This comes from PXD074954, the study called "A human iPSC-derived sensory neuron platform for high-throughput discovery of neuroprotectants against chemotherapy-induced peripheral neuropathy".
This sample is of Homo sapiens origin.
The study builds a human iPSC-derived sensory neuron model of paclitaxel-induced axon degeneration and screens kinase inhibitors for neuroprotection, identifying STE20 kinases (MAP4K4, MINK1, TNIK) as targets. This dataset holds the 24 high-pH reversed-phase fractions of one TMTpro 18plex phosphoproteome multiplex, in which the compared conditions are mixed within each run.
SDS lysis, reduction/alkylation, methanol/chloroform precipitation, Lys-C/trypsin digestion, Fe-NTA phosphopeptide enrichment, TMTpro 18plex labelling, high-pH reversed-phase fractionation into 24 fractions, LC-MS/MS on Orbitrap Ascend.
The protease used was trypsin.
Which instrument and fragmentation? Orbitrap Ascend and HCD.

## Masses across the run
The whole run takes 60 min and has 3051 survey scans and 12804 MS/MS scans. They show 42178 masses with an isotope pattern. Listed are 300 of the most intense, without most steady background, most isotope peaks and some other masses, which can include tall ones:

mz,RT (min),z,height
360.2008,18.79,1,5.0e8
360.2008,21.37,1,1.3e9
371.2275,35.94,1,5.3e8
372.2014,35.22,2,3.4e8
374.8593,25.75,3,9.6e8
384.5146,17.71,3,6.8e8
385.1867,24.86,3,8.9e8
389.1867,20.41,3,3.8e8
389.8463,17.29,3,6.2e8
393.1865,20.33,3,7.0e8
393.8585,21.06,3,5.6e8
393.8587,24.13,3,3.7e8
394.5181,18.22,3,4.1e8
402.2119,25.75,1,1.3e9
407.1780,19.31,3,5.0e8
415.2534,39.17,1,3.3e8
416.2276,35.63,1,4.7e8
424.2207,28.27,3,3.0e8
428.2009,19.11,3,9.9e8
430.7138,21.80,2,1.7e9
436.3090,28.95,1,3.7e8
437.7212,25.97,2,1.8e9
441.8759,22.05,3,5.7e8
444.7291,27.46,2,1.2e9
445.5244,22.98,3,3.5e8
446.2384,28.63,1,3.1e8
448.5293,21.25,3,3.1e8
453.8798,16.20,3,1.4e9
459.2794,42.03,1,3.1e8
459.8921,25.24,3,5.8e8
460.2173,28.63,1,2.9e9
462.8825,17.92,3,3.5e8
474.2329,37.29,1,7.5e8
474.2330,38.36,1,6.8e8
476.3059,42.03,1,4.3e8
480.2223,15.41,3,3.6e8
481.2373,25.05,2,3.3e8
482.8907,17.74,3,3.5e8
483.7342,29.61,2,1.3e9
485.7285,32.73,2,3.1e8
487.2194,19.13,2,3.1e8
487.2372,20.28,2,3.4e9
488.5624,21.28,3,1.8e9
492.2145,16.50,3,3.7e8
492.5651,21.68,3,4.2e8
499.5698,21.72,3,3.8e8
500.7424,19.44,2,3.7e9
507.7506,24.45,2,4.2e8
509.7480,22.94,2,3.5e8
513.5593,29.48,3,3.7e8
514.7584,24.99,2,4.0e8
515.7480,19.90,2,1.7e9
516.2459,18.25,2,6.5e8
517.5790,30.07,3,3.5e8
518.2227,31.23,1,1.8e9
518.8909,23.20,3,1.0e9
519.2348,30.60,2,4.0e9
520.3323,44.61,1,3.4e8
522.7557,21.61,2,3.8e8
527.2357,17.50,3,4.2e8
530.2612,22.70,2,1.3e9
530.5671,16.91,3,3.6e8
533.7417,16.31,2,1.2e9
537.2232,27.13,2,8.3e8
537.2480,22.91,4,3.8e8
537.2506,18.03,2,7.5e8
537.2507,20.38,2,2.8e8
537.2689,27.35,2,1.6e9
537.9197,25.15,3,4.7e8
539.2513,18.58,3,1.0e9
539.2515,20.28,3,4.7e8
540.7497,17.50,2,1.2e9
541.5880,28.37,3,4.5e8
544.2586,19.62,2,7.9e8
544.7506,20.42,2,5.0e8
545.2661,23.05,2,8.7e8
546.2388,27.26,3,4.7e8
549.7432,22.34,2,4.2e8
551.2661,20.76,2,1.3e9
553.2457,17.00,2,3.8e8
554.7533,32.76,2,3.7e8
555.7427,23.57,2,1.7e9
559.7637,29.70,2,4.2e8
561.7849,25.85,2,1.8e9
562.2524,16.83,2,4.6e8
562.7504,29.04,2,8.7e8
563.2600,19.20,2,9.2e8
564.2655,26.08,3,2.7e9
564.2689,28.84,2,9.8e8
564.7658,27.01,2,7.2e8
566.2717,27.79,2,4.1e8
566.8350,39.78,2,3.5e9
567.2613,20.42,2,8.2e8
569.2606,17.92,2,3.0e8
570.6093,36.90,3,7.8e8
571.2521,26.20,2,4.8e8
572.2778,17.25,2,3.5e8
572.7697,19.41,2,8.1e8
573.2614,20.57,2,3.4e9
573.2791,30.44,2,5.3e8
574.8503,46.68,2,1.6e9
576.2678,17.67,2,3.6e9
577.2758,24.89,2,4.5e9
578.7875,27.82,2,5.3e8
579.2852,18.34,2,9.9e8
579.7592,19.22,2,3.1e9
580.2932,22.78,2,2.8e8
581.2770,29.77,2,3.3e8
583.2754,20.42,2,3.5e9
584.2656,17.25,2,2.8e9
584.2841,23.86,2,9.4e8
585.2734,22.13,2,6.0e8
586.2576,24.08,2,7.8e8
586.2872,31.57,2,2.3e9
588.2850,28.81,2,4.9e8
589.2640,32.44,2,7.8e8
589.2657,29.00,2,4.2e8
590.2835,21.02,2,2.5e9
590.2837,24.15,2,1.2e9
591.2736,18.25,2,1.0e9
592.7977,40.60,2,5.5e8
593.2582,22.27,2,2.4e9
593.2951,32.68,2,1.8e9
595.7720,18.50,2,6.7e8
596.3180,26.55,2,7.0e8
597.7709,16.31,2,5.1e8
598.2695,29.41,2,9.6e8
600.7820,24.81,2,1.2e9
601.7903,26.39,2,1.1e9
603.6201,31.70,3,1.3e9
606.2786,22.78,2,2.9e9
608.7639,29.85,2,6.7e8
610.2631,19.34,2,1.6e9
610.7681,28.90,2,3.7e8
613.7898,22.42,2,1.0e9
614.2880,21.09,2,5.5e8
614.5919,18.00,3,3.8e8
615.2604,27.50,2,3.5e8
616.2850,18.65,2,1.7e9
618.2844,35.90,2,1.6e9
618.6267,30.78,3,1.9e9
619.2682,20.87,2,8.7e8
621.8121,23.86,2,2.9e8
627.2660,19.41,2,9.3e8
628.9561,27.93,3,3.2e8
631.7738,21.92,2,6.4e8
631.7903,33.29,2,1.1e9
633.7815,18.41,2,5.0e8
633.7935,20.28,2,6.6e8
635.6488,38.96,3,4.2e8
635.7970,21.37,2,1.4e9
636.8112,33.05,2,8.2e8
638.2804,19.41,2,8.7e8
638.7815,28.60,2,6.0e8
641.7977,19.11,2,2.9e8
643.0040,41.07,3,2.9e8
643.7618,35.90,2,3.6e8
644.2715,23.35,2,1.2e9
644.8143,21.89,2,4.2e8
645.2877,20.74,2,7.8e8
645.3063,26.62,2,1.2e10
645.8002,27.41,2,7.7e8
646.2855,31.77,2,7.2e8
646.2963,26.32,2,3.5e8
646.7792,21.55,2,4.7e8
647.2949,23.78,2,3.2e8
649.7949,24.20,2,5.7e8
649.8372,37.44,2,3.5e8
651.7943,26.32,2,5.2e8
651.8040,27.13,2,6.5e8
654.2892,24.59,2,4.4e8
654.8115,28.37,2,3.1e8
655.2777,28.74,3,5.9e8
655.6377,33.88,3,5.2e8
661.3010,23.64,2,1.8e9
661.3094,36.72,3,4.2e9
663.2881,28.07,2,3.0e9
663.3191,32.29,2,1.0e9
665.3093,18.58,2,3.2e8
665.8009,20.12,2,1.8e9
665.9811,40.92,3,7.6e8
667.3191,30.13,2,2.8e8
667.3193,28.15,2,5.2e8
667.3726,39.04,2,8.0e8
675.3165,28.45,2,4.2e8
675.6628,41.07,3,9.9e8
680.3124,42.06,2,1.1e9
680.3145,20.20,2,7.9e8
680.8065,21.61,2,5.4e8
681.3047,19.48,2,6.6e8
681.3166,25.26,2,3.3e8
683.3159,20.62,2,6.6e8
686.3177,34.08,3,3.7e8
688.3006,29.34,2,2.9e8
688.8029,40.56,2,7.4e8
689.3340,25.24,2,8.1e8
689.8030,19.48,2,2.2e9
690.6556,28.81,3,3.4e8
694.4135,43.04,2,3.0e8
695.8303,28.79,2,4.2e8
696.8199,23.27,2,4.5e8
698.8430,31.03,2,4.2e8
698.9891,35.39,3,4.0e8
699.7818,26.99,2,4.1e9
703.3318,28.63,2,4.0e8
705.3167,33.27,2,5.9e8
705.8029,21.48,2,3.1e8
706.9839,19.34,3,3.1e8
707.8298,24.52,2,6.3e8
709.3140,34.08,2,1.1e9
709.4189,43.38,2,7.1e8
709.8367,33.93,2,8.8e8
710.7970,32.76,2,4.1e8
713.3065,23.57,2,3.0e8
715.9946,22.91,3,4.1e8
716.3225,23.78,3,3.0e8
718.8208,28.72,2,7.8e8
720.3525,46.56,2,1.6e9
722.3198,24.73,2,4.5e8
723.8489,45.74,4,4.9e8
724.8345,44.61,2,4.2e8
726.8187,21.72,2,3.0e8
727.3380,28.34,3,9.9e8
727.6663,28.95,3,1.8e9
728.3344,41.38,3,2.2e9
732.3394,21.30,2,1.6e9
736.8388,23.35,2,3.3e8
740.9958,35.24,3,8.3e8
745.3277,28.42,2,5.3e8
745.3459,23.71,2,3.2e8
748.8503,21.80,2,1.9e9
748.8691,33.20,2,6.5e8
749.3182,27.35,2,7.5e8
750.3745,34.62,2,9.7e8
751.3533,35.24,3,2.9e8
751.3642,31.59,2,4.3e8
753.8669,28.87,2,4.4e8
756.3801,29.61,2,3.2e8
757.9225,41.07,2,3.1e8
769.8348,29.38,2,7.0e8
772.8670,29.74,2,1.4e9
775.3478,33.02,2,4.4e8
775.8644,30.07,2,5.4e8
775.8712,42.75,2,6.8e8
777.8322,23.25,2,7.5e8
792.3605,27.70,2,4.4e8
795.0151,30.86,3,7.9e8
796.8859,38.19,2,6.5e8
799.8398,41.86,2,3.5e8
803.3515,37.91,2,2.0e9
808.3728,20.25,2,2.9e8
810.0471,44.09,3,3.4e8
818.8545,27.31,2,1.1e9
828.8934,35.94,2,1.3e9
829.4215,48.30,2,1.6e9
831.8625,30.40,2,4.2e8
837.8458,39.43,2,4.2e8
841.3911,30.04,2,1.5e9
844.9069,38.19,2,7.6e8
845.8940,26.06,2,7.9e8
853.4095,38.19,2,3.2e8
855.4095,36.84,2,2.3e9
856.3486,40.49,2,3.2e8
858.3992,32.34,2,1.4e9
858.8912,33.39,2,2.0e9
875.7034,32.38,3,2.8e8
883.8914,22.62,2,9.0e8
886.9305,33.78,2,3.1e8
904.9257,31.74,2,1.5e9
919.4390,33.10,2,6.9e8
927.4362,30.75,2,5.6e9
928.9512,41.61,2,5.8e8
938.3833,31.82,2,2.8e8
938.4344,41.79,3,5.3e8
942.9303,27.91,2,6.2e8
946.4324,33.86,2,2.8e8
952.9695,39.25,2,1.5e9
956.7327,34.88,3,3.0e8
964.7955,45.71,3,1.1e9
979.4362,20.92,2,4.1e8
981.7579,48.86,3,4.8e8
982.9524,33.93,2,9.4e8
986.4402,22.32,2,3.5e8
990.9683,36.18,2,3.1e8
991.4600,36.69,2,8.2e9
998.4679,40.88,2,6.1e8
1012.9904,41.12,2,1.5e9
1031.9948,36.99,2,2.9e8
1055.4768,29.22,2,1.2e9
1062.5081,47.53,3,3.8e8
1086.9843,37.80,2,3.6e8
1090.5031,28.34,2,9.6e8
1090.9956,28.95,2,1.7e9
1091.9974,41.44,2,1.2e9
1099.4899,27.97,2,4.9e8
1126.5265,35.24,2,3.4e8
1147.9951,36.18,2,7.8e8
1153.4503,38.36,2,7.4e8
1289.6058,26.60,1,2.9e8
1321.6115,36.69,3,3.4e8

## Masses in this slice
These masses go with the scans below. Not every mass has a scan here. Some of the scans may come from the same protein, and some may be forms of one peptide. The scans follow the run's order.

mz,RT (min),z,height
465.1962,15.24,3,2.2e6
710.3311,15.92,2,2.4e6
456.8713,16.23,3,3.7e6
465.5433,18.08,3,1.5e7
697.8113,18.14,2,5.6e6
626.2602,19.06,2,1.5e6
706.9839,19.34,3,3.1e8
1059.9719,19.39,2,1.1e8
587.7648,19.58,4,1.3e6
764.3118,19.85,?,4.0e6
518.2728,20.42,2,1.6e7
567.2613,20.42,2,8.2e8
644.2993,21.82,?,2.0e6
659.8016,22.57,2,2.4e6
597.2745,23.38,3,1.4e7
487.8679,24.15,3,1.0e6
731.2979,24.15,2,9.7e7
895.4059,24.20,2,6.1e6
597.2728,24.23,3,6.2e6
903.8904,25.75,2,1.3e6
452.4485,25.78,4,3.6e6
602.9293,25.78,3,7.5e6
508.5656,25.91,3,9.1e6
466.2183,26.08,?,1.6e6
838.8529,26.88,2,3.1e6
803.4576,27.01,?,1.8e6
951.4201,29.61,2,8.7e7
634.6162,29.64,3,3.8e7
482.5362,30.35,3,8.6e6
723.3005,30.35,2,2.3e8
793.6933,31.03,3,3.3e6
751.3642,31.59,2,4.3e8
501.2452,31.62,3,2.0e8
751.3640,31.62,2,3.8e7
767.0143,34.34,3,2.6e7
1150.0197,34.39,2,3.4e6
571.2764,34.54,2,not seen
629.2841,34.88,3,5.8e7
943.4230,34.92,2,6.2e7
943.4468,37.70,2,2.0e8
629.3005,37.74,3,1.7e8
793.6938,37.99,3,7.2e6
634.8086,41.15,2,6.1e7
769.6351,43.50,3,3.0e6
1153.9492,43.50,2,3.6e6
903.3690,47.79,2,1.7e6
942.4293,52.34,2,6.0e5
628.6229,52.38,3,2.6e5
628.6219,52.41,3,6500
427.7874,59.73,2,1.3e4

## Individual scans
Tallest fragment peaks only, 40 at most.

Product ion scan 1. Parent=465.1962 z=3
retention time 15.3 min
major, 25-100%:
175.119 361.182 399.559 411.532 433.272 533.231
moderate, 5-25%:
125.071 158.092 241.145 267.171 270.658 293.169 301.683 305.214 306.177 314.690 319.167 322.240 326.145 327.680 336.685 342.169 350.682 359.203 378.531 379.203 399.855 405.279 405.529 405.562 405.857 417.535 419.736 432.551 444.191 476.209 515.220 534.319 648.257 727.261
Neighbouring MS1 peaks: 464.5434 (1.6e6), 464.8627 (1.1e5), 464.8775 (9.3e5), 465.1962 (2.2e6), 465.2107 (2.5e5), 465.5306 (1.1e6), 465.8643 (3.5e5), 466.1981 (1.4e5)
What each peak is: none
Best candidate: no confident match

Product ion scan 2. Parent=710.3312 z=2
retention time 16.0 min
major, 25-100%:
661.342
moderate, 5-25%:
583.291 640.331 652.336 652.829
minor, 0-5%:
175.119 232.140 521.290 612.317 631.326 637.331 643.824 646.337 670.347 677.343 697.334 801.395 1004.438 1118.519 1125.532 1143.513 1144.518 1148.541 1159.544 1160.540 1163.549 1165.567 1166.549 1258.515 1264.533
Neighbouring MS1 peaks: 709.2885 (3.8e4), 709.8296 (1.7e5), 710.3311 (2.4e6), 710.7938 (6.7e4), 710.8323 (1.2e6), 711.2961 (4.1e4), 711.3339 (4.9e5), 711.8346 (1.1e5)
What each peak is: 175.119 is y1, 232.140 is y2, 521.290 is b2, 661.342 is parent-H3PO4++, 677.343 is b4-H3PO4, 801.395 is y7-H3PO4
Best candidate: [+304.2071]-SESS[+79.9663]QREGR
Confidence: weak
Alternative assignments: [+304.2071]-SES[+79.9663]SQREGR, weak
These differ only in where the modification sits.
Source protein: Serine/arginine-rich splicing factor 4 (SRSF4, Q08170)

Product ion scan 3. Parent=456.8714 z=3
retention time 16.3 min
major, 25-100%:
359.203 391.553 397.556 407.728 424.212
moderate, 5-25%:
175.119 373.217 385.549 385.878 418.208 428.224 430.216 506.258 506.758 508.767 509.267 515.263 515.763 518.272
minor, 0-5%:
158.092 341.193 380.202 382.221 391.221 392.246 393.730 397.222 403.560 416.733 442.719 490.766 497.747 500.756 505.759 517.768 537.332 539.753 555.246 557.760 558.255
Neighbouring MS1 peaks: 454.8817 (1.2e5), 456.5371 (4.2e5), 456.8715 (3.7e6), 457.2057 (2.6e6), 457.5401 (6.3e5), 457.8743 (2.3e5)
What each peak is: 158.092 is y1-NH3, 175.119 is y1, 341.193 is y3-H2O, 359.203 is y3, 373.217 is b4-H3PO4++, 392.246 is b1, 424.212 is parent-H3PO4+++, 428.224 is y4-H3PO4
Best candidate: [+304.2071]-SQS[+79.9663]RS[+79.9663]PSR
Confidence: moderate
Alternative assignments: [+304.2071]-S[+79.9663]QSRS[+79.9663]PSR, very weak; [+304.2071]-SQS[+79.9663]RSPS[+79.9663]R, very weak
These differ only in where the modification sits.
Source protein: Serine/arginine-rich splicing factor 4 (SRSF4, Q08170) (or a close relative)

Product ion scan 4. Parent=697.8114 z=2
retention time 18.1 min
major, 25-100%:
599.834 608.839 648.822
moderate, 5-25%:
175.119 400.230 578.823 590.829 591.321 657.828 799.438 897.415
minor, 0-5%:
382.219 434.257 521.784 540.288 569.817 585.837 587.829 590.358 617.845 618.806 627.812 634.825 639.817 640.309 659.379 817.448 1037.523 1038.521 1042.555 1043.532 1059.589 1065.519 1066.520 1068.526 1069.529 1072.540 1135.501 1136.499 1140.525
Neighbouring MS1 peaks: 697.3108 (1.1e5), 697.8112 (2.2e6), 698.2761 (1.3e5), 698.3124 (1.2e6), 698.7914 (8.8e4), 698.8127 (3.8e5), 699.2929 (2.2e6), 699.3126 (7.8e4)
What each peak is: 175.119 is y1, 382.219 is y3-H2O, 400.230 is y3, 434.257 is b1, 540.288 is y5-H3PO4, 590.358 is b2, 648.822 is parent-H3PO4++, 659.379 is b3-H3PO4, 897.415 is b5-H3PO4
Best candidate: [+304.2071]-ERS[+79.9663]AS[+79.9663]PQR
Confidence: very strong
Source protein: Membrane-associated guanylate kinase, WW and PDZ domain-containing protein 2 (MAGI2, Q86UL8)

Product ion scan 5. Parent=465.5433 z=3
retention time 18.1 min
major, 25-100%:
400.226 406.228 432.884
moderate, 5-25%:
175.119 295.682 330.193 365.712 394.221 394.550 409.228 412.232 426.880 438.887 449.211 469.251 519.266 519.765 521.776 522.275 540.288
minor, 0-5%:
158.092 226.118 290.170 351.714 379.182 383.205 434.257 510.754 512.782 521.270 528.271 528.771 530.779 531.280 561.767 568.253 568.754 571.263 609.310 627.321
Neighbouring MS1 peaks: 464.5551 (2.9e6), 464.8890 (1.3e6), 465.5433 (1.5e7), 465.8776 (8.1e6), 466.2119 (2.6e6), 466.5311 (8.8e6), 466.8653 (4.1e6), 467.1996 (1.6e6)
The same neutral mass as scan 4, in a different charge state and at about the same time. The peaks in common include that scan's b1, y1 and y3.
What each peak is: 158.092 is y1-NH3, 175.119 is y1, 226.118 is PQ internal, 295.682 is b2++, 330.193 is b3-H3PO4++, 365.712 is b4-H3PO4++, 379.182 is b3++, 383.205 is y3-NH3, 400.226 is y3, 432.884 is parent-H3PO4+++, 434.257 is b1, 449.211 is b5-H3PO4++, 469.251 is y4-H3PO4, 540.288 is y5-H3PO4, 561.767 is b7-H3PO4++
Best candidate: [+304.2071]-ERS[+79.9663]AS[+79.9663]PQR
Confidence: very strong
Source protein: Membrane-associated guanylate kinase, WW and PDZ domain-containing protein 2 (MAGI2, Q86UL8)

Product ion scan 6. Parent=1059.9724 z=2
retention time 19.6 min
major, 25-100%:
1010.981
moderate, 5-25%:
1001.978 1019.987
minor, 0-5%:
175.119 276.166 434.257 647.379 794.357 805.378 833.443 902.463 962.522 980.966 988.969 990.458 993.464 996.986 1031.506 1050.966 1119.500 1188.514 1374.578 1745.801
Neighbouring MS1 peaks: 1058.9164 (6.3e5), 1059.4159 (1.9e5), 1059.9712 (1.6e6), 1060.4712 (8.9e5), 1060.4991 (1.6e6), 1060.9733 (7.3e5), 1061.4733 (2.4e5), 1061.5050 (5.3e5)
What each peak is: 175.119 is y1, 276.166 is y2, 434.257 is b1, 647.379 is b3, 794.357 is y15-H3PO4++, 805.378 is y7, 833.443 is b5, 902.463 is b6-H3PO4, 990.458 is y9, 1010.981 is parent-H3PO4++, 1031.506 is b7-H3PO4, 1050.966 is parent-H2O++, 1119.500 is y10, 1188.514 is y11-H3PO4, 1374.578 is y13-H3PO4, 1745.801 is b14-H3PO4
Best candidate: [+304.2071]-EGRGES[+79.9663]ENAGTNQETR
Confidence: very strong
Source protein: Serine/arginine-rich splicing factor 4 (SRSF4, Q08170)

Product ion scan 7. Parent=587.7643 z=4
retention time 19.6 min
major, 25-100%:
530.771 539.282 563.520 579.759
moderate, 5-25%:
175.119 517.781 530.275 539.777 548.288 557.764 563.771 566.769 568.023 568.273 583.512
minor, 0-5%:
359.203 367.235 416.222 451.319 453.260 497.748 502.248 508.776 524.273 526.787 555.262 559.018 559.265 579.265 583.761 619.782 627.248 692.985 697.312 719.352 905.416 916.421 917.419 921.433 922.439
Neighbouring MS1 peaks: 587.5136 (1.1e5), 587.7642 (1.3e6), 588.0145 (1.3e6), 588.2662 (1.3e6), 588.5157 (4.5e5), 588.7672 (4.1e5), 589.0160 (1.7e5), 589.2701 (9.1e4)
What each peak is: 175.119 is y1, 583.512 is parent-NH3++++, 583.761 is parent-NH3++++ 13C
Best candidate: [+304.2071]-HSGSRS[+79.9663]DEDRYQNGAER
Confidence: very weak
Alternative assignments: [+304.2071]-HS[+79.9663]GSRSDEDRYQNGAER, very weak; [+304.2071]-HSGS[+79.9663]RSDEDRYQNGAER, very weak; [+304.2071]-HSGSRSDEDRY[+79.9663]QNGAER, very weak
These differ only in where the modification sits.
Source protein: Pre-mRNA-splicing factor CWC22 homolog (CWC22, Q9HCG8), if the peptide is right

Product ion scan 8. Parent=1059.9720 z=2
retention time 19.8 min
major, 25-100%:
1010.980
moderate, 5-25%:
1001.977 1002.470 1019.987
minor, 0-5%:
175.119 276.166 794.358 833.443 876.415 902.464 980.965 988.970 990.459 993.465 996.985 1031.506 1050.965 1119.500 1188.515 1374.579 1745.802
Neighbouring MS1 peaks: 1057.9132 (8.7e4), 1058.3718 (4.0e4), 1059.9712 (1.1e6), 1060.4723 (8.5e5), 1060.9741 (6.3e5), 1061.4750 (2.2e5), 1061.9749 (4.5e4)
The same precursor as scan 6 and at about the same time. Shared peaks include scan 6's b5, y1, y2, y9 and y10.
What each peak is: 175.119 is y1, 276.166 is y2, 794.358 is y15-H3PO4++, 833.443 is b5, 876.415 is y8, 902.464 is b6-H3PO4, 990.459 is y9, 1010.980 is parent-H3PO4++, 1031.506 is b7-H3PO4, 1050.965 is parent-H2O++, 1119.500 is y10, 1188.515 is y11-H3PO4, 1374.579 is y13-H3PO4, 1745.802 is b14-H3PO4
Best candidate: [+304.2071]-EGRGES[+79.9663]ENAGTNQETR
Confidence: very strong
Source protein: Serine/arginine-rich splicing factor 4 (SRSF4, Q08170)

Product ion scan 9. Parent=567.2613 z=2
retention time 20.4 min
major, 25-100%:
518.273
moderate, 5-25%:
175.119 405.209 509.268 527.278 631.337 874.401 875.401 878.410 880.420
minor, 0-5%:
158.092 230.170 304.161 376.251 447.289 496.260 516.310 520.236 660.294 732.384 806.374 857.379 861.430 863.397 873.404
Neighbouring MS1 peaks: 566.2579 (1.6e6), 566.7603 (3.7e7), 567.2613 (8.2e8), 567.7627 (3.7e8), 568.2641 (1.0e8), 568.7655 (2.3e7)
What each peak is: 158.092 is y1-NH3, 175.119 is y1, 304.161 is y2, 376.251 is b1, 405.209 is y3, 447.289 is b2, 516.310 is b3-H3PO4, 518.273 is parent-H3PO4++, 520.236 is y4, 631.337 is b4-H3PO4, 660.294 is y6-H3PO4, 732.384 is b5-H3PO4, 861.430 is b6-H3PO4
Best candidate: [+304.2071]-AAS[+79.9663]DTER
Confidence: very strong
Source protein: Arginine/serine-rich coiled-coil protein 2 (RSRC2, Q7L4I2)

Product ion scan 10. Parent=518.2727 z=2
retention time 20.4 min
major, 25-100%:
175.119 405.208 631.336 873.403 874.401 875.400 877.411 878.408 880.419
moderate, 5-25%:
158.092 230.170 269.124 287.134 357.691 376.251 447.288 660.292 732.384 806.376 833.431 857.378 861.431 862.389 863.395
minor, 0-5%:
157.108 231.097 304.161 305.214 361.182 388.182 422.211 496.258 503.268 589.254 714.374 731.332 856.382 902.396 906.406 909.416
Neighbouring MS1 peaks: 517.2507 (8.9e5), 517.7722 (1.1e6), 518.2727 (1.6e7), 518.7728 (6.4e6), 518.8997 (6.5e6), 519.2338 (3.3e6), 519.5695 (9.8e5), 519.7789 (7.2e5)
Relative to scan 9, the neutral mass is about 97.98 Da lighter. The peaks in common include that scan's b1, b2, y1, y2 and y3.
What each peak is: 157.108 is y1-H2O, 158.092 is y1-NH3, 175.119 is y1, 231.097 is TE internal, 287.134 is y2-NH3, 304.161 is y2, 305.214 is whole tag, 376.251 is b1, 388.182 is y3-NH3, 405.208 is y3, 447.288 is b2, 589.254 is y5, 631.336 is b4, 660.292 is y6, 714.374 is b5-H2O, 732.384 is b5, 833.431 is a6, 861.431 is b6
Best candidate: [+304.2071]-AAS[-18.0106]DTER
Confidence: moderate
Alternative assignments: [+304.2071]-AASD[-18.0106]TER, very weak
These differ only in where the modification sits.
Source protein: Arginine/serine-rich coiled-coil protein 2 (RSRC2, Q7L4I2)

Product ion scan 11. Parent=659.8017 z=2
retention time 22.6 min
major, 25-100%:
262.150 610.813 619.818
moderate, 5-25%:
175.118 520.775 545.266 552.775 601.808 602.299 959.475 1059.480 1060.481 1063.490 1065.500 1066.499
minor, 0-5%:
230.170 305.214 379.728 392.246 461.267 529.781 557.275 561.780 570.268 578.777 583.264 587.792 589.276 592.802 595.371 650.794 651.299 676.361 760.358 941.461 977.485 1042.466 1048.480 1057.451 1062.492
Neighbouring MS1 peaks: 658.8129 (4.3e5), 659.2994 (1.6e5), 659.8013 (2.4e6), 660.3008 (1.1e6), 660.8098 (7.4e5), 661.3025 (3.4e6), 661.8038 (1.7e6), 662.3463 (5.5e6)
What each peak is: 175.118 is y1, 262.150 is y2, 305.214 is whole tag, 392.246 is b1, 461.267 is b2-H3PO4, 545.266 is y5, 610.813 is parent-H3PO4++, 650.794 is parent-H2O++, 651.299 is parent-H2O++ 13C, 676.361 is b4-H3PO4, 760.358 is y7, 959.475 is b7-H3PO4, 1057.451 is b7
Best candidate: [+304.2071]-SS[+79.9663]TNPADSR
Confidence: moderate
Source protein: Receptor expression-enhancing protein 2 (REEP2, Q9BRK0), if the peptide is right

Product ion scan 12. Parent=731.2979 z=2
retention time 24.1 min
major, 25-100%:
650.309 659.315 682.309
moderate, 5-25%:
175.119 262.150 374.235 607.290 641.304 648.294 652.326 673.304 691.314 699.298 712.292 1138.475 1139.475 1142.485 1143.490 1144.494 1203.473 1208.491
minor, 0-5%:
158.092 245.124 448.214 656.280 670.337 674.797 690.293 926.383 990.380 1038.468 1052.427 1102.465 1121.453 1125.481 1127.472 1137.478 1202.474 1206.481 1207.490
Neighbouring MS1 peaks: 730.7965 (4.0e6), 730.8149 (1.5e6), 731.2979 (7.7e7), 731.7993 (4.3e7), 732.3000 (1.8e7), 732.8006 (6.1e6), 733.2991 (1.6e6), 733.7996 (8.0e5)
What each peak is: 158.092 is y1-NH3, 175.119 is y1, 245.124 is y2-NH3, 262.150 is y2, 607.290 is a2, 648.294 is y6-CH4SO, 652.326 is b3-H3PO4, 682.309 is parent-H3PO4++, 699.298 is parent-CH4SO++, 712.292 is y6, 926.383 is y8-CH4SO, 990.380 is y8, 1102.465 is b7-H3PO4
Best candidate: [+304.2071]-S[+79.9663]YDSSM[+15.9949]ESR
Confidence: very strong
Source protein: Pre-mRNA-splicing factor CWC22 homolog (CWC22, Q9HCG8)

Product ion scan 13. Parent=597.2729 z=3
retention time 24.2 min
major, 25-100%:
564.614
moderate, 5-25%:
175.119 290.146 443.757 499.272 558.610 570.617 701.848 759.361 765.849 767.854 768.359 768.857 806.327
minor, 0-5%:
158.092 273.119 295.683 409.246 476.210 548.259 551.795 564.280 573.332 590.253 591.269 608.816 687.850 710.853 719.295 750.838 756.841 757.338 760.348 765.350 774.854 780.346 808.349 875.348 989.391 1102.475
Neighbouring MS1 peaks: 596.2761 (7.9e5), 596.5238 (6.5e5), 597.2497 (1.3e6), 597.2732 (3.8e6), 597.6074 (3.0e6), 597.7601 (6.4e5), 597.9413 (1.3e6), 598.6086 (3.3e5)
What each peak is: 158.092 is y1-NH3, 175.119 is y1, 273.119 is y2-NH3, 290.146 is y2, 295.683 is b2++, 409.246 is b4++, 443.757 is b5-H3PO4++, 476.210 is y4, 551.795 is b7-H3PO4++, 564.614 is parent-H3PO4+++, 573.332 is b2-NH3, 590.253 is y5, 591.269 is parent-H2O+++, 608.816 is b8-H3PO4++, 701.848 is b10-H3PO4++, 719.295 is y6, 750.838 is b10++, 759.361 is b11-H3PO4++, 806.327 is y7, 808.349 is b11++, 875.348 is y8-H3PO4, 989.391 is y9-H3PO4, 1102.475 is y10-H3PO4
Best candidate: [+304.2071]-ERLNS[+79.9663]SENGEDR
Confidence: very strong
Source protein: Arginine/serine-rich coiled-coil protein 2 (RSRC2, Q7L4I2)

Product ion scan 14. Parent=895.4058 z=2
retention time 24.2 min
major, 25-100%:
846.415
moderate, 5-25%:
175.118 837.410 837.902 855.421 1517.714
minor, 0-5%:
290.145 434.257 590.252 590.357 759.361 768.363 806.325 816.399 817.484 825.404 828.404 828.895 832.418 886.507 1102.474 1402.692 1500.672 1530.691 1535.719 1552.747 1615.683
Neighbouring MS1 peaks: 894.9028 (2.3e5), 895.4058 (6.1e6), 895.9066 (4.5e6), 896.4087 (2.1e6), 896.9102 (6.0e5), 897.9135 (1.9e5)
The same neutral mass as scan 13, in a different charge state and at about the same time. Shared peaks include that scan's y1, y2, y5 and y7.
What each peak is: 175.118 is y1, 290.145 is y2, 434.257 is b1, 590.252 is y5, 590.357 is b2, 759.361 is b11-H3PO4++, 806.325 is y7, 817.484 is b4, 846.415 is parent-H3PO4++, 886.507 is b5-H3PO4, 1102.474 is y10-H3PO4, 1402.692 is b10-H3PO4, 1500.672 is b10, 1517.714 is b11-H3PO4, 1615.683 is b11
Best candidate: [+304.2071]-ERLNS[+79.9663]SENGEDR
Confidence: strong
Source protein: Arginine/serine-rich coiled-coil protein 2 (RSRC2, Q7L4I2)

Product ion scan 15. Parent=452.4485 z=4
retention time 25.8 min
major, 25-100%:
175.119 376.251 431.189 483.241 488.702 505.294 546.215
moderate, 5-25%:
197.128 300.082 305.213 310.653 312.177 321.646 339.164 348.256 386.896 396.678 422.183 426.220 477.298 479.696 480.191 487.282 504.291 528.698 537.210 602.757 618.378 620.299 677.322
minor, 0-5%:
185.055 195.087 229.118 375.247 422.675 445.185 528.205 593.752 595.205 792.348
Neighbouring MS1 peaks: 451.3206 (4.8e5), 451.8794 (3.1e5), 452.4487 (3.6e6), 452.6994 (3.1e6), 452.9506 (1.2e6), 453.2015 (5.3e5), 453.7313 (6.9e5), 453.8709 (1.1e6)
What each peak is: 175.119 is y1, 195.087 is GH internal, 229.118 is LD internal, 305.213 is whole tag, 310.653 is y5++, 312.177 is y2, 339.164 is y6++, 348.256 is a1, 376.251 is b1, 396.678 is y7++, 426.220 is y3, 431.189 is y8-H3PO4++, 477.298 is a2, 483.241 is y4, 487.282 is b2-H2O, 488.702 is y9-H3PO4++, 505.294 is b2, 546.215 is y10-H3PO4++, 595.205 is y10++, 602.757 is y11-H3PO4++, 618.378 is b3, 620.299 is y5, 677.322 is y6, 792.348 is y7
Best candidate: [+304.2071]-AELDDS[+79.9663]DGHGNHR
Confidence: very strong
Source protein: Solute carrier family 12 member 4 (SLC12A4, Q9UP95)

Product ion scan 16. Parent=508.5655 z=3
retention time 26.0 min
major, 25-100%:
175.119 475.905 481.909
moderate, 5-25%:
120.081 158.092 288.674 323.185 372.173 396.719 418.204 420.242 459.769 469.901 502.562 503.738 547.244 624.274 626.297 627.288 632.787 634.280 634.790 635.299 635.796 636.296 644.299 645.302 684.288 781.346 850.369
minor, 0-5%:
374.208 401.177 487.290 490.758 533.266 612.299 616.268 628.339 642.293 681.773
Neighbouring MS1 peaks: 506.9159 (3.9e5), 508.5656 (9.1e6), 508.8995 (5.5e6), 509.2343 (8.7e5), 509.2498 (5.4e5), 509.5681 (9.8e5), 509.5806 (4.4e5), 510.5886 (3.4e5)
What each peak is: 120.081 is immonium F, 158.092 is y1-NH3, 175.119 is y1, 288.674 is b2++, 323.185 is b3-H3PO4++, 372.173 is b3++, 396.719 is b4-H3PO4++, 401.177 is y4-NH3, 418.204 is y4, 420.242 is b1, 475.905 is parent-H3PO4+++, 502.562 is parent-H2O+++, 503.738 is y9-H3PO4++, 533.266 is b7-H3PO4++, 547.244 is y5, 616.268 is y6-H2O, 626.297 is b9-H3PO4++, 634.280 is y6, 781.346 is y7, 850.369 is y8-H3PO4
Best candidate: [+304.2071]-DRS[+79.9663]FSEGGER
Confidence: very strong
Source protein: mRNA decay activator protein ZFP36L1 (ZFP36L1, Q07352)

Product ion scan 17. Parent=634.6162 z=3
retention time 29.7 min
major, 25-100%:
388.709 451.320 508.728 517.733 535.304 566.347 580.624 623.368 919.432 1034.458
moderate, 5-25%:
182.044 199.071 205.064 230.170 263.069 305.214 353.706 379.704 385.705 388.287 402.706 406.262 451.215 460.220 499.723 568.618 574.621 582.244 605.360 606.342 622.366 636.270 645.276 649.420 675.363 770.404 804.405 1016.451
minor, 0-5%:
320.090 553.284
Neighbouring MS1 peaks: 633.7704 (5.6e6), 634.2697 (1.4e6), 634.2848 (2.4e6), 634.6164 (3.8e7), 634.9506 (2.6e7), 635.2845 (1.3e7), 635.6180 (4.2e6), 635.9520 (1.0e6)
What each peak is: 205.064 is M[+15.9949]G internal, 263.069 is DM[+15.9949] internal, 305.214 is whole tag, 320.090 is DM[+15.9949]G internal, 353.706 is y4-CH4SO++, 385.705 is y4++, 406.262 is b1, 451.320 is y1, 535.304 is b2, 566.347 is y2, 605.360 is y3-H2O, 606.342 is b3, 623.368 is y3, 675.363 is b4-H3PO4, 770.404 is y4, 804.405 is b5-H3PO4, 919.432 is b6-H3PO4, 1034.458 is b7-H3PO4
Best candidate: [+304.2071]-TEAS[+79.9663]EDDM[+15.9949]GDK[+304.2071]
Confidence: very strong
Source protein: Receptor expression-enhancing protein 2 (REEP2, Q9BRK0)

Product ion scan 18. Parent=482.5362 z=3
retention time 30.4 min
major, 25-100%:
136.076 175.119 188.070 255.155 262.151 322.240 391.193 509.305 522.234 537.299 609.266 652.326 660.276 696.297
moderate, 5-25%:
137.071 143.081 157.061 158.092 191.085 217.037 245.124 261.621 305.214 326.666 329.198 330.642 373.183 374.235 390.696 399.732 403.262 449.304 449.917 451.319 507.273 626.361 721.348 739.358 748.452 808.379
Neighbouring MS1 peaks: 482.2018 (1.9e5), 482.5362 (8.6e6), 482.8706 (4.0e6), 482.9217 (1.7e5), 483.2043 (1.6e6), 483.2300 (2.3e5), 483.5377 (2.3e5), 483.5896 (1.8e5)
Relative to scan 12, the neutral mass is about 15.99 Da lighter. Recurring here: that scan's y1 and y2. Shifted by that mass: scan 12's y6 to 696.297.
What each peak is: 136.076 is immonium Y, 158.092 is y1-NH3, 175.119 is y1, 245.124 is y2-NH3, 261.621 is y4++, 262.151 is y2, 305.214 is whole tag, 373.183 is y3-H2O, 391.193 is y3, 522.234 is y4, 537.299 is b2-H3PO4, 609.266 is y5, 652.326 is b3-H3PO4, 696.297 is y6, 739.358 is b4-H3PO4
Best candidate: [+304.2071]-S[+79.9663]YDSSMESR
Confidence: very strong
Source protein: Pre-mRNA-splicing factor CWC22 homolog (CWC22, Q9HCG8)

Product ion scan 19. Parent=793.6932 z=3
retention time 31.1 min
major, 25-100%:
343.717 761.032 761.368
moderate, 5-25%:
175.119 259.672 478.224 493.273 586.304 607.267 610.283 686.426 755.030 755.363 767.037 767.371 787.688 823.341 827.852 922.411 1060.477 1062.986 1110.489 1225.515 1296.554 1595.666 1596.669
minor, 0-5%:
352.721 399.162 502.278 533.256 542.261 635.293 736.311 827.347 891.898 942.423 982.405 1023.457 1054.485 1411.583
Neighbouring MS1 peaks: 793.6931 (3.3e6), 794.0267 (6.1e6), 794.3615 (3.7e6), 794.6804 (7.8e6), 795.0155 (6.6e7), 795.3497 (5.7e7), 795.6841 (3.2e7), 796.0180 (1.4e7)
What each peak is: 175.119 is y1, 259.672 is b2++, 343.717 is b4-H3PO4++, 478.224 is y4, 493.273 is b7-H3PO4++, 533.256 is b7-H2O++, 542.261 is b7++, 586.304 is b9-H3PO4++, 607.267 is y5, 635.293 is b9++, 686.426 is b4-H3PO4, 736.311 is y6, 761.032 is parent-H3PO4+++, 761.368 is parent-H3PO4+++ 13C, 767.371 is b4-NH3, 787.688 is parent-H2O+++, 823.341 is y7, 922.411 is y8, 942.423 is b15-H2O++, 1023.457 is y9, 1110.489 is y10, 1225.515 is y11, 1296.554 is y12, 1411.583 is y13, 1595.666 is y15, 1596.669 is y15 13C
Best candidate: [+304.2071]-GRVS[+79.9663]PSDADSTVSEESSER
Confidence: very strong
Source protein: UPF0606 protein KIAA1549 (KIAA1549, Q9HCM3)

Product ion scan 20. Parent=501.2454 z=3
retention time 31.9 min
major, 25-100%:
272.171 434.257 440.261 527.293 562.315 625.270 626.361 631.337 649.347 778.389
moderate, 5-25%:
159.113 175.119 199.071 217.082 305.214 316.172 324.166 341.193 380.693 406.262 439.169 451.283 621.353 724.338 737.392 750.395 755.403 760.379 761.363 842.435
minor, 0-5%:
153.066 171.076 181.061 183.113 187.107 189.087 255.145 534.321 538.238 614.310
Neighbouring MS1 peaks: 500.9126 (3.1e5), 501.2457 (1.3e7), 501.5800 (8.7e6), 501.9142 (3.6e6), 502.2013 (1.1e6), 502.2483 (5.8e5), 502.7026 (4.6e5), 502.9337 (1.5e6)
What each peak is: 159.113 is VS-CO internal, 175.119 is y1, 187.107 is VS internal, 189.087 is SE-CO internal, 199.071 is SE-H2O internal, 217.082 is SE internal, 255.145 is y2-NH3, 272.171 is y2, 305.214 is whole tag, 341.193 is y3-H3PO4, 406.262 is a1, 434.257 is b1, 439.169 is y3, 440.261 is y4-H3PO4, 527.293 is y5-H3PO4, 534.321 is a2, 538.238 is y4, 562.315 is b2, 621.353 is a3, 625.270 is y5, 626.361 is y6-H3PO4, 631.337 is b3-H2O, 649.347 is b3, 724.338 is y6, 750.395 is a4, 755.403 is y7-H3PO4, 760.379 is b4-H2O, 761.363 is b4-NH3, 778.389 is b4, 842.435 is y8-H3PO4
Best candidate: [+304.2071]-EQSEVSVS[+79.9663]PR
Confidence: very strong
Source protein: Arginine/serine-rich coiled-coil protein 2 (RSRC2, Q7L4I2)

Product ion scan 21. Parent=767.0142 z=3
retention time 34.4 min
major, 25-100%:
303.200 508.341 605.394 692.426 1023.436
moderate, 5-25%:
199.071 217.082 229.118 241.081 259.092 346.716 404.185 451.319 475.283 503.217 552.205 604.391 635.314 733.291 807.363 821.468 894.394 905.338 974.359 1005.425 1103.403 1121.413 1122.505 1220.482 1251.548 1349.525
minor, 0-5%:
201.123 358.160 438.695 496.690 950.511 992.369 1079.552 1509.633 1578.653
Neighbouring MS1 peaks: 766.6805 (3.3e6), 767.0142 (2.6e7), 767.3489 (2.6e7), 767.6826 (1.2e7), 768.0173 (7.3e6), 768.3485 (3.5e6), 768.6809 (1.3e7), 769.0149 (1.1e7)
What each peak is: 199.071 is SE-H2O internal, 201.123 is EV-CO internal, 217.082 is SE internal, 229.118 is EV internal, 241.081 is EE-H2O internal, 259.092 is EE internal, 303.200 is y3++, 346.716 is y4++, 358.160 is EVE internal, 451.319 is y1, 475.283 is b2-H3PO4, 508.341 is y2, 605.394 is y3, 635.314 is b3-H3PO4, 692.426 is y4, 733.291 is b3, 807.363 is b5-H3PO4, 821.468 is y5, 894.394 is b6-H3PO4, 905.338 is b5, 950.511 is y6, 974.359 is b6-H2O, 992.369 is b6, 1023.436 is b7-H3PO4, 1079.552 is y7, 1103.403 is b7-H2O, 1121.413 is b7, 1122.505 is b8-H3PO4, 1220.482 is b8, 1251.548 is b9-H3PO4, 1349.525 is b9, 1509.633 is b11-H3PO4
Best candidate: [+304.2071]-S[+79.9663]TC[+57.0215]GDSEVEEESPGK[+304.2071]
Confidence: moderate
Alternative assignments: [+304.2071]-ST[+79.9663]C[+57.0215]GDSEVEEESPGK[+304.2071], very weak
These differ only in where the modification sits.
Source protein: Bromodomain-containing protein 1 (BRD1, O95696)

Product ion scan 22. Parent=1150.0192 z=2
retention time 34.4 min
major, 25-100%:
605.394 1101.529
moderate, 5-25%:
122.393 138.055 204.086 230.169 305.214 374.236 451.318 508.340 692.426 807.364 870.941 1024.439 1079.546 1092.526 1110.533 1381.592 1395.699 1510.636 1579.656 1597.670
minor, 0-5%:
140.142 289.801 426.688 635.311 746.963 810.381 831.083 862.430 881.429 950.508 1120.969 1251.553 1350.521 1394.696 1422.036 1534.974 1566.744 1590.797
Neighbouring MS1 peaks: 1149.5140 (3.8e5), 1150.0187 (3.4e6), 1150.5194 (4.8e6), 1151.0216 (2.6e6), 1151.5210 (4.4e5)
What each peak is: 305.214 is whole tag, 451.318 is y1, 508.340 is y2, 605.394 is y3, 635.311 is b3-H3PO4, 692.426 is y4, 807.364 is b5-H3PO4, 950.508 is y6, 1079.546 is y7, 1251.553 is b9-H3PO4, 1394.696 is y10, 1566.744 is y12
Best candidate: [+304.2071]-S[+79.9663]TC[+57.0215]GDSEVEEESPGK[+304.2071]
Confidence: strong
Source protein: Bromodomain-containing protein 1 (BRD1, O95696)

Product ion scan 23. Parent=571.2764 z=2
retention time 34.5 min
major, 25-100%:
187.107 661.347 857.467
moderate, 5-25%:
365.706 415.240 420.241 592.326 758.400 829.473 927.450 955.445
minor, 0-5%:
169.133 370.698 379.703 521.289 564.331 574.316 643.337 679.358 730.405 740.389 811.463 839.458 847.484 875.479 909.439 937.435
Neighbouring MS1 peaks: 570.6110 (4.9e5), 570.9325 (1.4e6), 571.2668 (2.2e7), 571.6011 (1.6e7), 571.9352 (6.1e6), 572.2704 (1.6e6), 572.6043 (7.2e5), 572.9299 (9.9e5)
What each peak is: 187.107 is y2, 420.241 is b1, 521.289 is b2, 564.331 is a3, 574.316 is b3-H2O, 592.326 is b3, 661.347 is b4-H3PO4, 758.400 is b5-H3PO4, 857.467 is b6-H3PO4, 927.450 is a6, 937.435 is b6-H2O, 955.445 is b6
Best candidate: [+304.2071]-DTAS[+79.9663]PVPA
Confidence: very strong
Source protein: Distal membrane-arm assembly complex protein 2 (DMAC2, Q9NW81)

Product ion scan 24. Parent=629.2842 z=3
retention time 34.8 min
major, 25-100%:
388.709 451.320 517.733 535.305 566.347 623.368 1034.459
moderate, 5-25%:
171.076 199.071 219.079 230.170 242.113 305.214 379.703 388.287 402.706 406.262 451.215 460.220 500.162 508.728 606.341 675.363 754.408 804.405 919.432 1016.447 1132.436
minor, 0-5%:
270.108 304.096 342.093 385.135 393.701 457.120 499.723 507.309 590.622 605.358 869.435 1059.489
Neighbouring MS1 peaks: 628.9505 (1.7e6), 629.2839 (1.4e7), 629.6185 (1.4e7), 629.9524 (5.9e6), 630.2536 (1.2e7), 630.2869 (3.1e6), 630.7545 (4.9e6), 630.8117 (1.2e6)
Against scan 17, the neutral mass is about 16.00 Da lighter. The peaks in common include that scan's b1, b2, b3, y1, y2 and y3. Moved by the same mass: that scan's y4 to 754.408.
What each peak is: 304.096 is DMG internal, 305.214 is whole tag, 406.262 is b1, 451.320 is y1, 507.309 is a2, 535.305 is b2, 566.347 is y2, 605.358 is y3-H2O, 606.341 is b3, 623.368 is y3, 675.363 is b4-H3PO4, 754.408 is y4, 804.405 is b5-H3PO4, 869.435 is y5, 919.432 is b6-H3PO4, 1034.459 is b7-H3PO4, 1132.436 is b7
Best candidate: [+304.2071]-TEAS[+79.9663]EDDMGDK[+304.2071]
Confidence: very strong
Source protein: Receptor expression-enhancing protein 2 (REEP2, Q9BRK0)

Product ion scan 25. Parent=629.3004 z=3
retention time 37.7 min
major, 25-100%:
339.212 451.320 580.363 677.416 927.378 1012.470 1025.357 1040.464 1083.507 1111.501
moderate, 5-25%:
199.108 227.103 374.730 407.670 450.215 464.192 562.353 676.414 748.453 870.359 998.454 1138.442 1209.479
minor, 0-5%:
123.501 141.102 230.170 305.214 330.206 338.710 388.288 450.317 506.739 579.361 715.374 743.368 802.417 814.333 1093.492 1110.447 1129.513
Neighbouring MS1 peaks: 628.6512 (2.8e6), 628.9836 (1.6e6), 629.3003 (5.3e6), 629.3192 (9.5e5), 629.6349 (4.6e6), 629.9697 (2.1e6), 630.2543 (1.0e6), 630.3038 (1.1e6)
What each peak is: 199.108 is PE-CO internal, 227.103 is PE internal, 305.214 is whole tag, 330.206 is y3-H2O++, 339.212 is y3++, 374.730 is y4++, 451.320 is y1, 464.192 is b9-H3PO4++, 562.353 is y2-H2O, 580.363 is y2, 677.416 is y3, 748.453 is y4, 802.417 is y12-H3PO4++, 870.359 is b8-H3PO4, 927.378 is b9-H3PO4, 1025.357 is b9, 1040.464 is b10-H3PO4, 1110.447 is a10, 1111.501 is b11-H3PO4, 1138.442 is b10, 1209.479 is b11
Best candidate: [+42.0106]-AAS[+79.9663]DTERDGLAPEK[+304.2071]
Confidence: strong
Alternative assignments: [+42.0106]-AASDT[+79.9663]ERDGLAPEK[+304.2071], very weak
These differ only in where the modification sits.
Source protein: Arginine/serine-rich coiled-coil protein 2 (RSRC2, Q7L4I2)

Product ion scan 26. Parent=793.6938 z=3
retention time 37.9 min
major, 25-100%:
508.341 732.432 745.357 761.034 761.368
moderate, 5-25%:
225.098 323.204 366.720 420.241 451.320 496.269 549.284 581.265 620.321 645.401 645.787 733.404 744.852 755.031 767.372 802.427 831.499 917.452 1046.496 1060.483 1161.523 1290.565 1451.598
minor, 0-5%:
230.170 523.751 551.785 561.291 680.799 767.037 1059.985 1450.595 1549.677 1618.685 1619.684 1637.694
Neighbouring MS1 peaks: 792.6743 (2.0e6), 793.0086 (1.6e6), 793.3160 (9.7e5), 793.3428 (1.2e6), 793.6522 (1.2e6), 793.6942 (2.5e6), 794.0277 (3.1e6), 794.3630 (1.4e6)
What each peak is: 225.098 is SH internal, 323.204 is y3++, 366.720 is y4++, 420.241 is b1, 451.320 is y1, 496.269 is y6++, 508.341 is y2, 549.284 is b2, 551.785 is y7-H2O++, 620.321 is b3, 645.401 is y3, 732.432 is y4, 733.404 is b4, 761.034 is parent-H3PO4+++, 761.368 is parent-H3PO4+++ 13C, 802.427 is b5-H3PO4, 831.499 is y5, 917.452 is b6-H3PO4, 1046.496 is b7-H3PO4, 1161.523 is b8-H3PO4, 1290.565 is b9-H3PO4, 1450.595 is b10-H3PO4, 1451.598 is b10-H3PO4 13C, 1549.677 is b11-H3PO4
Best candidate: [+304.2071]-DEALS[+79.9663]DEDEC[+57.0215]VSHGK[+304.2071]
Confidence: very strong
Source protein: Thioredoxin domain-containing protein 6 (NME9, Q86XW9)

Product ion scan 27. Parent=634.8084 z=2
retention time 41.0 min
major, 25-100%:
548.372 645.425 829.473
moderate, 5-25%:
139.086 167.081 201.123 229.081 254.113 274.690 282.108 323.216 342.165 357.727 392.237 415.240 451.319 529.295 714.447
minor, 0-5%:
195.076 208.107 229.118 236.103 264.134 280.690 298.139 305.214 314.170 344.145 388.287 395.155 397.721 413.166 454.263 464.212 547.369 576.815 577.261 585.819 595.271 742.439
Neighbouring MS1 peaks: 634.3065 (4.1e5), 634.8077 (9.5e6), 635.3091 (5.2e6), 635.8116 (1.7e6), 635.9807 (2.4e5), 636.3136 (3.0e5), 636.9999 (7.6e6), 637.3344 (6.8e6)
What each peak is: 201.123 is DL-CO internal, 229.081 is b2, 229.118 is DL internal, 305.214 is whole tag, 314.170 is a3, 342.165 is b3, 344.145 is DLD internal, 357.727 is y4-H3PO4++, 415.240 is y5-H3PO4++, 451.319 is y1, 529.295 is y7-H3PO4++, 548.372 is y2, 585.819 is parent-H3PO4++, 645.425 is y3, 714.447 is y4-H3PO4, 829.473 is y5-H3PO4
Best candidate: [+42.0106]-ADLDS[+79.9663]PPK[+304.2071]
Confidence: very strong
Source protein: Conserved oligomeric Golgi complex subunit 4 (COG4, Q9H9E3)

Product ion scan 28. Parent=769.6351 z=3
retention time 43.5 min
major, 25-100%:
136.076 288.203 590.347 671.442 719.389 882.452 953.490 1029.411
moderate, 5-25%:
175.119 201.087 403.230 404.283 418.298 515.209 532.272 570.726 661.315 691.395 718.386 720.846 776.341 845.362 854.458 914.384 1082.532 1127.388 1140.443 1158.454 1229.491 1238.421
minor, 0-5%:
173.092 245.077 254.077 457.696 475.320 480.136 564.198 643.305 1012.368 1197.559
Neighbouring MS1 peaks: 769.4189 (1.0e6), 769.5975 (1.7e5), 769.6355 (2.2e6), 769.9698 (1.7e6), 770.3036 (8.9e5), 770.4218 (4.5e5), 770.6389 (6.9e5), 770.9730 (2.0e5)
What each peak is: 136.076 is immonium Y, 173.092 is AE-CO internal, 175.119 is y1, 201.087 is AE internal, 245.077 is DE internal, 288.203 is y2, 403.230 is y3, 418.298 is b1, 475.320 is b2, 532.272 is y4, 564.198 is y9-H3PO4++, 590.347 is b3, 643.305 is y5-H2O, 661.315 is y5, 691.395 is a4, 719.389 is b4, 776.341 is y6, 845.362 is y7-H3PO4, 854.458 is a5, 882.452 is b5, 953.490 is b6, 1012.368 is y8-H3PO4, 1082.532 is b7, 1127.388 is y9-H3PO4, 1197.559 is b8
Best candidate: [+304.2071]-IGDEYAEDS[+79.9663]S[+79.9663]DEEDIR
Confidence: very strong
Source protein: Ribosome biogenesis protein BOP1 (BOP1, Q14137)

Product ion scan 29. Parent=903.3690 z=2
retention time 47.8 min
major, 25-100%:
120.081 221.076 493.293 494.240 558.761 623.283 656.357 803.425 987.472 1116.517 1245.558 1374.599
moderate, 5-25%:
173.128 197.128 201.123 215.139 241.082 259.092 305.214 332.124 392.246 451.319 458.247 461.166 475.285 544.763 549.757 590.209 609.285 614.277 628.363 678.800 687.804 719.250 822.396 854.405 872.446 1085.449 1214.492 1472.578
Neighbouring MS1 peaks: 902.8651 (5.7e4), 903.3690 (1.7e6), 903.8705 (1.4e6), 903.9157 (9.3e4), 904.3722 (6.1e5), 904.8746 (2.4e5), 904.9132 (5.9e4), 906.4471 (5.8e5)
What each peak is: 120.081 is immonium F, 173.128 is LS-CO internal, 201.123 is LS internal, 221.076 is y2, 241.082 is EE-H2O internal, 259.092 is EE internal, 305.214 is whole tag, 392.246 is b1, 475.285 is b2-H2O, 493.293 is b2, 628.363 is a3, 656.357 is b3, 803.425 is b4, 872.446 is b5-H3PO4, 987.472 is b6-H3PO4, 1085.449 is b6, 1116.517 is b7-H3PO4, 1214.492 is b7, 1245.558 is b8-H3PO4, 1374.599 is b9-H3PO4, 1472.578 is b9
Best candidate: [+304.2071]-STYFS[+79.9663]DEEELSD
Confidence: very strong
Source protein: Zinc finger CCHC-type and RNA-binding motif-containing protein 1 (ZCRB1, Q8TBF4)

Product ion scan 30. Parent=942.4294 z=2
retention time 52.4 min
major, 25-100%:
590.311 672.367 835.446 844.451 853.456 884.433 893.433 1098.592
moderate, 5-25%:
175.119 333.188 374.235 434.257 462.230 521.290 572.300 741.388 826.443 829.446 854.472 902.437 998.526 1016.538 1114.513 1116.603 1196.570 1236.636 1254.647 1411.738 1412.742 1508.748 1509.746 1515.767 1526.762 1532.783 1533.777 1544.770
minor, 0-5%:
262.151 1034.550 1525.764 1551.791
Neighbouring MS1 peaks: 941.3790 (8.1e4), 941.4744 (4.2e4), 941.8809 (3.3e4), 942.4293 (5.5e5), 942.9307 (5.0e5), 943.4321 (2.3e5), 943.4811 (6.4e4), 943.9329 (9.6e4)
What each peak is: 175.119 is y1, 262.151 is y2, 333.188 is y3, 434.257 is b1, 462.230 is y4, 521.290 is b2, 590.311 is b3-H3PO4, 672.367 is y6, 741.388 is y7-H3PO4, 854.472 is y8-H3PO4, 893.433 is parent-H3PO4++, 1098.592 is y10-H3PO4, 1114.513 is b7-H3PO4, 1196.570 is y10
Best candidate: [+304.2071]-ESS[+79.9663]PFLS[+79.9663]PLEASR
Confidence: very strong
Source protein: Solute carrier family 12 member 4 (SLC12A4, Q9UP95)

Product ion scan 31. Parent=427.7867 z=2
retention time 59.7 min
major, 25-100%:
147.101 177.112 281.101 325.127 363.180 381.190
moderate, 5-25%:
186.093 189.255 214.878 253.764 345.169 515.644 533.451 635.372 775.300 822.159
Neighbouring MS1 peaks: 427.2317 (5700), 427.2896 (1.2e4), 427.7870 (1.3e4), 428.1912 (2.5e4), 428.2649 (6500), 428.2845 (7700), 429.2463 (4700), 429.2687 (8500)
What each peak is: none
Best candidate: unidentified

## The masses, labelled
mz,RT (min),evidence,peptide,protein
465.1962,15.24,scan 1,no label,-
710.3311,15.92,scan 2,[+304.2071]-SESS[+79.9663]QREGR (site uncertain),SRSF4
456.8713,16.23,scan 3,[+304.2071]-SQS[+79.9663]RS[+79.9663]PSR (site uncertain),SRSF4 (or a close relative)
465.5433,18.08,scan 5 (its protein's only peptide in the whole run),[+304.2071]-ERS[+79.9663]AS[+79.9663]PQR,MAGI2 (rests on one peptide)
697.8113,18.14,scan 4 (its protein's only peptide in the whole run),[+304.2071]-ERS[+79.9663]AS[+79.9663]PQR,MAGI2 (rests on one peptide)
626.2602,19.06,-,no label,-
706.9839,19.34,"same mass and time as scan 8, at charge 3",[+304.2071]-EGRGES[+79.9663]ENAGTNQETR,SRSF4
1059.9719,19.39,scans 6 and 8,[+304.2071]-EGRGES[+79.9663]ENAGTNQETR,SRSF4
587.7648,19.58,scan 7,[+304.2071]-HSGSRS[+79.9663]DEDRYQNGAER (only a guess),"CWC22, if the peptide is right"
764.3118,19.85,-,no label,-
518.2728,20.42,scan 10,[+304.2071]-AAS[-18.0106]DTER (site uncertain),RSRC2
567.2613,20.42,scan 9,[+304.2071]-AAS[+79.9663]DTER,RSRC2
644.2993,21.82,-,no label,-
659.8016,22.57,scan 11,[+304.2071]-SS[+79.9663]TNPADSR (uncertain),"REEP2, if the peptide is right"
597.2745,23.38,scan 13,[+304.2071]-ERLNS[+79.9663]SENGEDR,RSRC2
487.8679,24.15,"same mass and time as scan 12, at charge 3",[+304.2071]-S[+79.9663]YDSSM[+15.9949]ESR,CWC22
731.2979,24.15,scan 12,[+304.2071]-S[+79.9663]YDSSM[+15.9949]ESR,CWC22
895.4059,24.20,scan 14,[+304.2071]-ERLNS[+79.9663]SENGEDR,RSRC2
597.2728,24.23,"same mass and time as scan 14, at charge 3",[+304.2071]-ERLNS[+79.9663]SENGEDR,RSRC2
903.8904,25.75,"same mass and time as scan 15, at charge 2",[+304.2071]-AELDDS[+79.9663]DGHGNHR,SLC12A4
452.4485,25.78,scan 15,[+304.2071]-AELDDS[+79.9663]DGHGNHR,SLC12A4
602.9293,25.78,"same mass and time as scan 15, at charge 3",[+304.2071]-AELDDS[+79.9663]DGHGNHR,SLC12A4
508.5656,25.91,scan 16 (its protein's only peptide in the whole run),[+304.2071]-DRS[+79.9663]FSEGGER,ZFP36L1 (rests on one peptide)
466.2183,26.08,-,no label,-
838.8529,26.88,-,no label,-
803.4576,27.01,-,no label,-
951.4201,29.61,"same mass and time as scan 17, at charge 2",[+304.2071]-TEAS[+79.9663]EDDM[+15.9949]GDK[+304.2071],REEP2
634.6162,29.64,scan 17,[+304.2071]-TEAS[+79.9663]EDDM[+15.9949]GDK[+304.2071],REEP2
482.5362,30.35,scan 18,[+304.2071]-S[+79.9663]YDSSMESR,CWC22
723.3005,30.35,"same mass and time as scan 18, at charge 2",[+304.2071]-S[+79.9663]YDSSMESR,CWC22
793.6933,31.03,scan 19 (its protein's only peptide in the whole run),[+304.2071]-GRVS[+79.9663]PSDADSTVSEESSER,KIAA1549 (rests on one peptide)
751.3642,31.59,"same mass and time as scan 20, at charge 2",[+304.2071]-EQSEVSVS[+79.9663]PR,RSRC2
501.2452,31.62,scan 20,[+304.2071]-EQSEVSVS[+79.9663]PR,RSRC2
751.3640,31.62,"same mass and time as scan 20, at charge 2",[+304.2071]-EQSEVSVS[+79.9663]PR,RSRC2
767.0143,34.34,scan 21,[+304.2071]-S[+79.9663]TC[+57.0215]GDSEVEEESPGK[+304.2071] (site uncertain),BRD1
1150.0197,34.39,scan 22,[+304.2071]-S[+79.9663]TC[+57.0215]GDSEVEEESPGK[+304.2071],BRD1
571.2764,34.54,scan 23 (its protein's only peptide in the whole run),[+304.2071]-DTAS[+79.9663]PVPA,DMAC2 (rests on one peptide)
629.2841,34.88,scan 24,[+304.2071]-TEAS[+79.9663]EDDMGDK[+304.2071],REEP2
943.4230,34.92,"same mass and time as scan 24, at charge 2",[+304.2071]-TEAS[+79.9663]EDDMGDK[+304.2071],REEP2
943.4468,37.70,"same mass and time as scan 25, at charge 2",[+42.0106]-AAS[+79.9663]DTERDGLAPEK[+304.2071] (site uncertain),RSRC2
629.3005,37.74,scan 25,[+42.0106]-AAS[+79.9663]DTERDGLAPEK[+304.2071] (site uncertain),RSRC2
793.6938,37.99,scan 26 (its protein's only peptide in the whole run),[+304.2071]-DEALS[+79.9663]DEDEC[+57.0215]VSHGK[+304.2071],NME9 (rests on one peptide)
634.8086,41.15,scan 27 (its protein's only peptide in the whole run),[+42.0106]-ADLDS[+79.9663]PPK[+304.2071],COG4 (rests on one peptide)
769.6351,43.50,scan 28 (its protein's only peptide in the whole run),[+304.2071]-IGDEYAEDS[+79.9663]S[+79.9663]DEEDIR,BOP1 (rests on one peptide)
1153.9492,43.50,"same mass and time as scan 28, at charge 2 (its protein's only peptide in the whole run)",[+304.2071]-IGDEYAEDS[+79.9663]S[+79.9663]DEEDIR,BOP1 (rests on one peptide)
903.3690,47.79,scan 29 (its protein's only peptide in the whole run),[+304.2071]-STYFS[+79.9663]DEEELSD,ZCRB1 (rests on one peptide)
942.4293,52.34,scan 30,[+304.2071]-ESS[+79.9663]PFLS[+79.9663]PLEASR,SLC12A4
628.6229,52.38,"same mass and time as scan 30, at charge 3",[+304.2071]-ESS[+79.9663]PFLS[+79.9663]PLEASR,SLC12A4
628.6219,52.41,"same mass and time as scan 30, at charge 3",[+304.2071]-ESS[+79.9663]PFLS[+79.9663]PLEASR,SLC12A4
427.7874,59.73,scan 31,no label,-

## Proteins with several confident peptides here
- Scans 2, 3, 6 and 8: 3 peptides of Serine/arginine-rich splicing factor 4 (SRSF4, Q08170). These scans cover residues 402-409 and 420-441 of its 494 residues. 1 of the peptides could also come from a close relative.
- Scans 9, 10, 13, 14, 20 and 25: 4 peptides of Arginine/serine-rich coiled-coil protein 2 (RSRC2, Q7L4I2). These scans cover residues 2-15, 25-34 and 100-111 of its 434 residues.
- Scans 15 and 30: 2 peptides of Solute carrier family 12 member 4 (SLC12A4, Q9UP95). These scans cover residues 32-57 of its 1085 residues.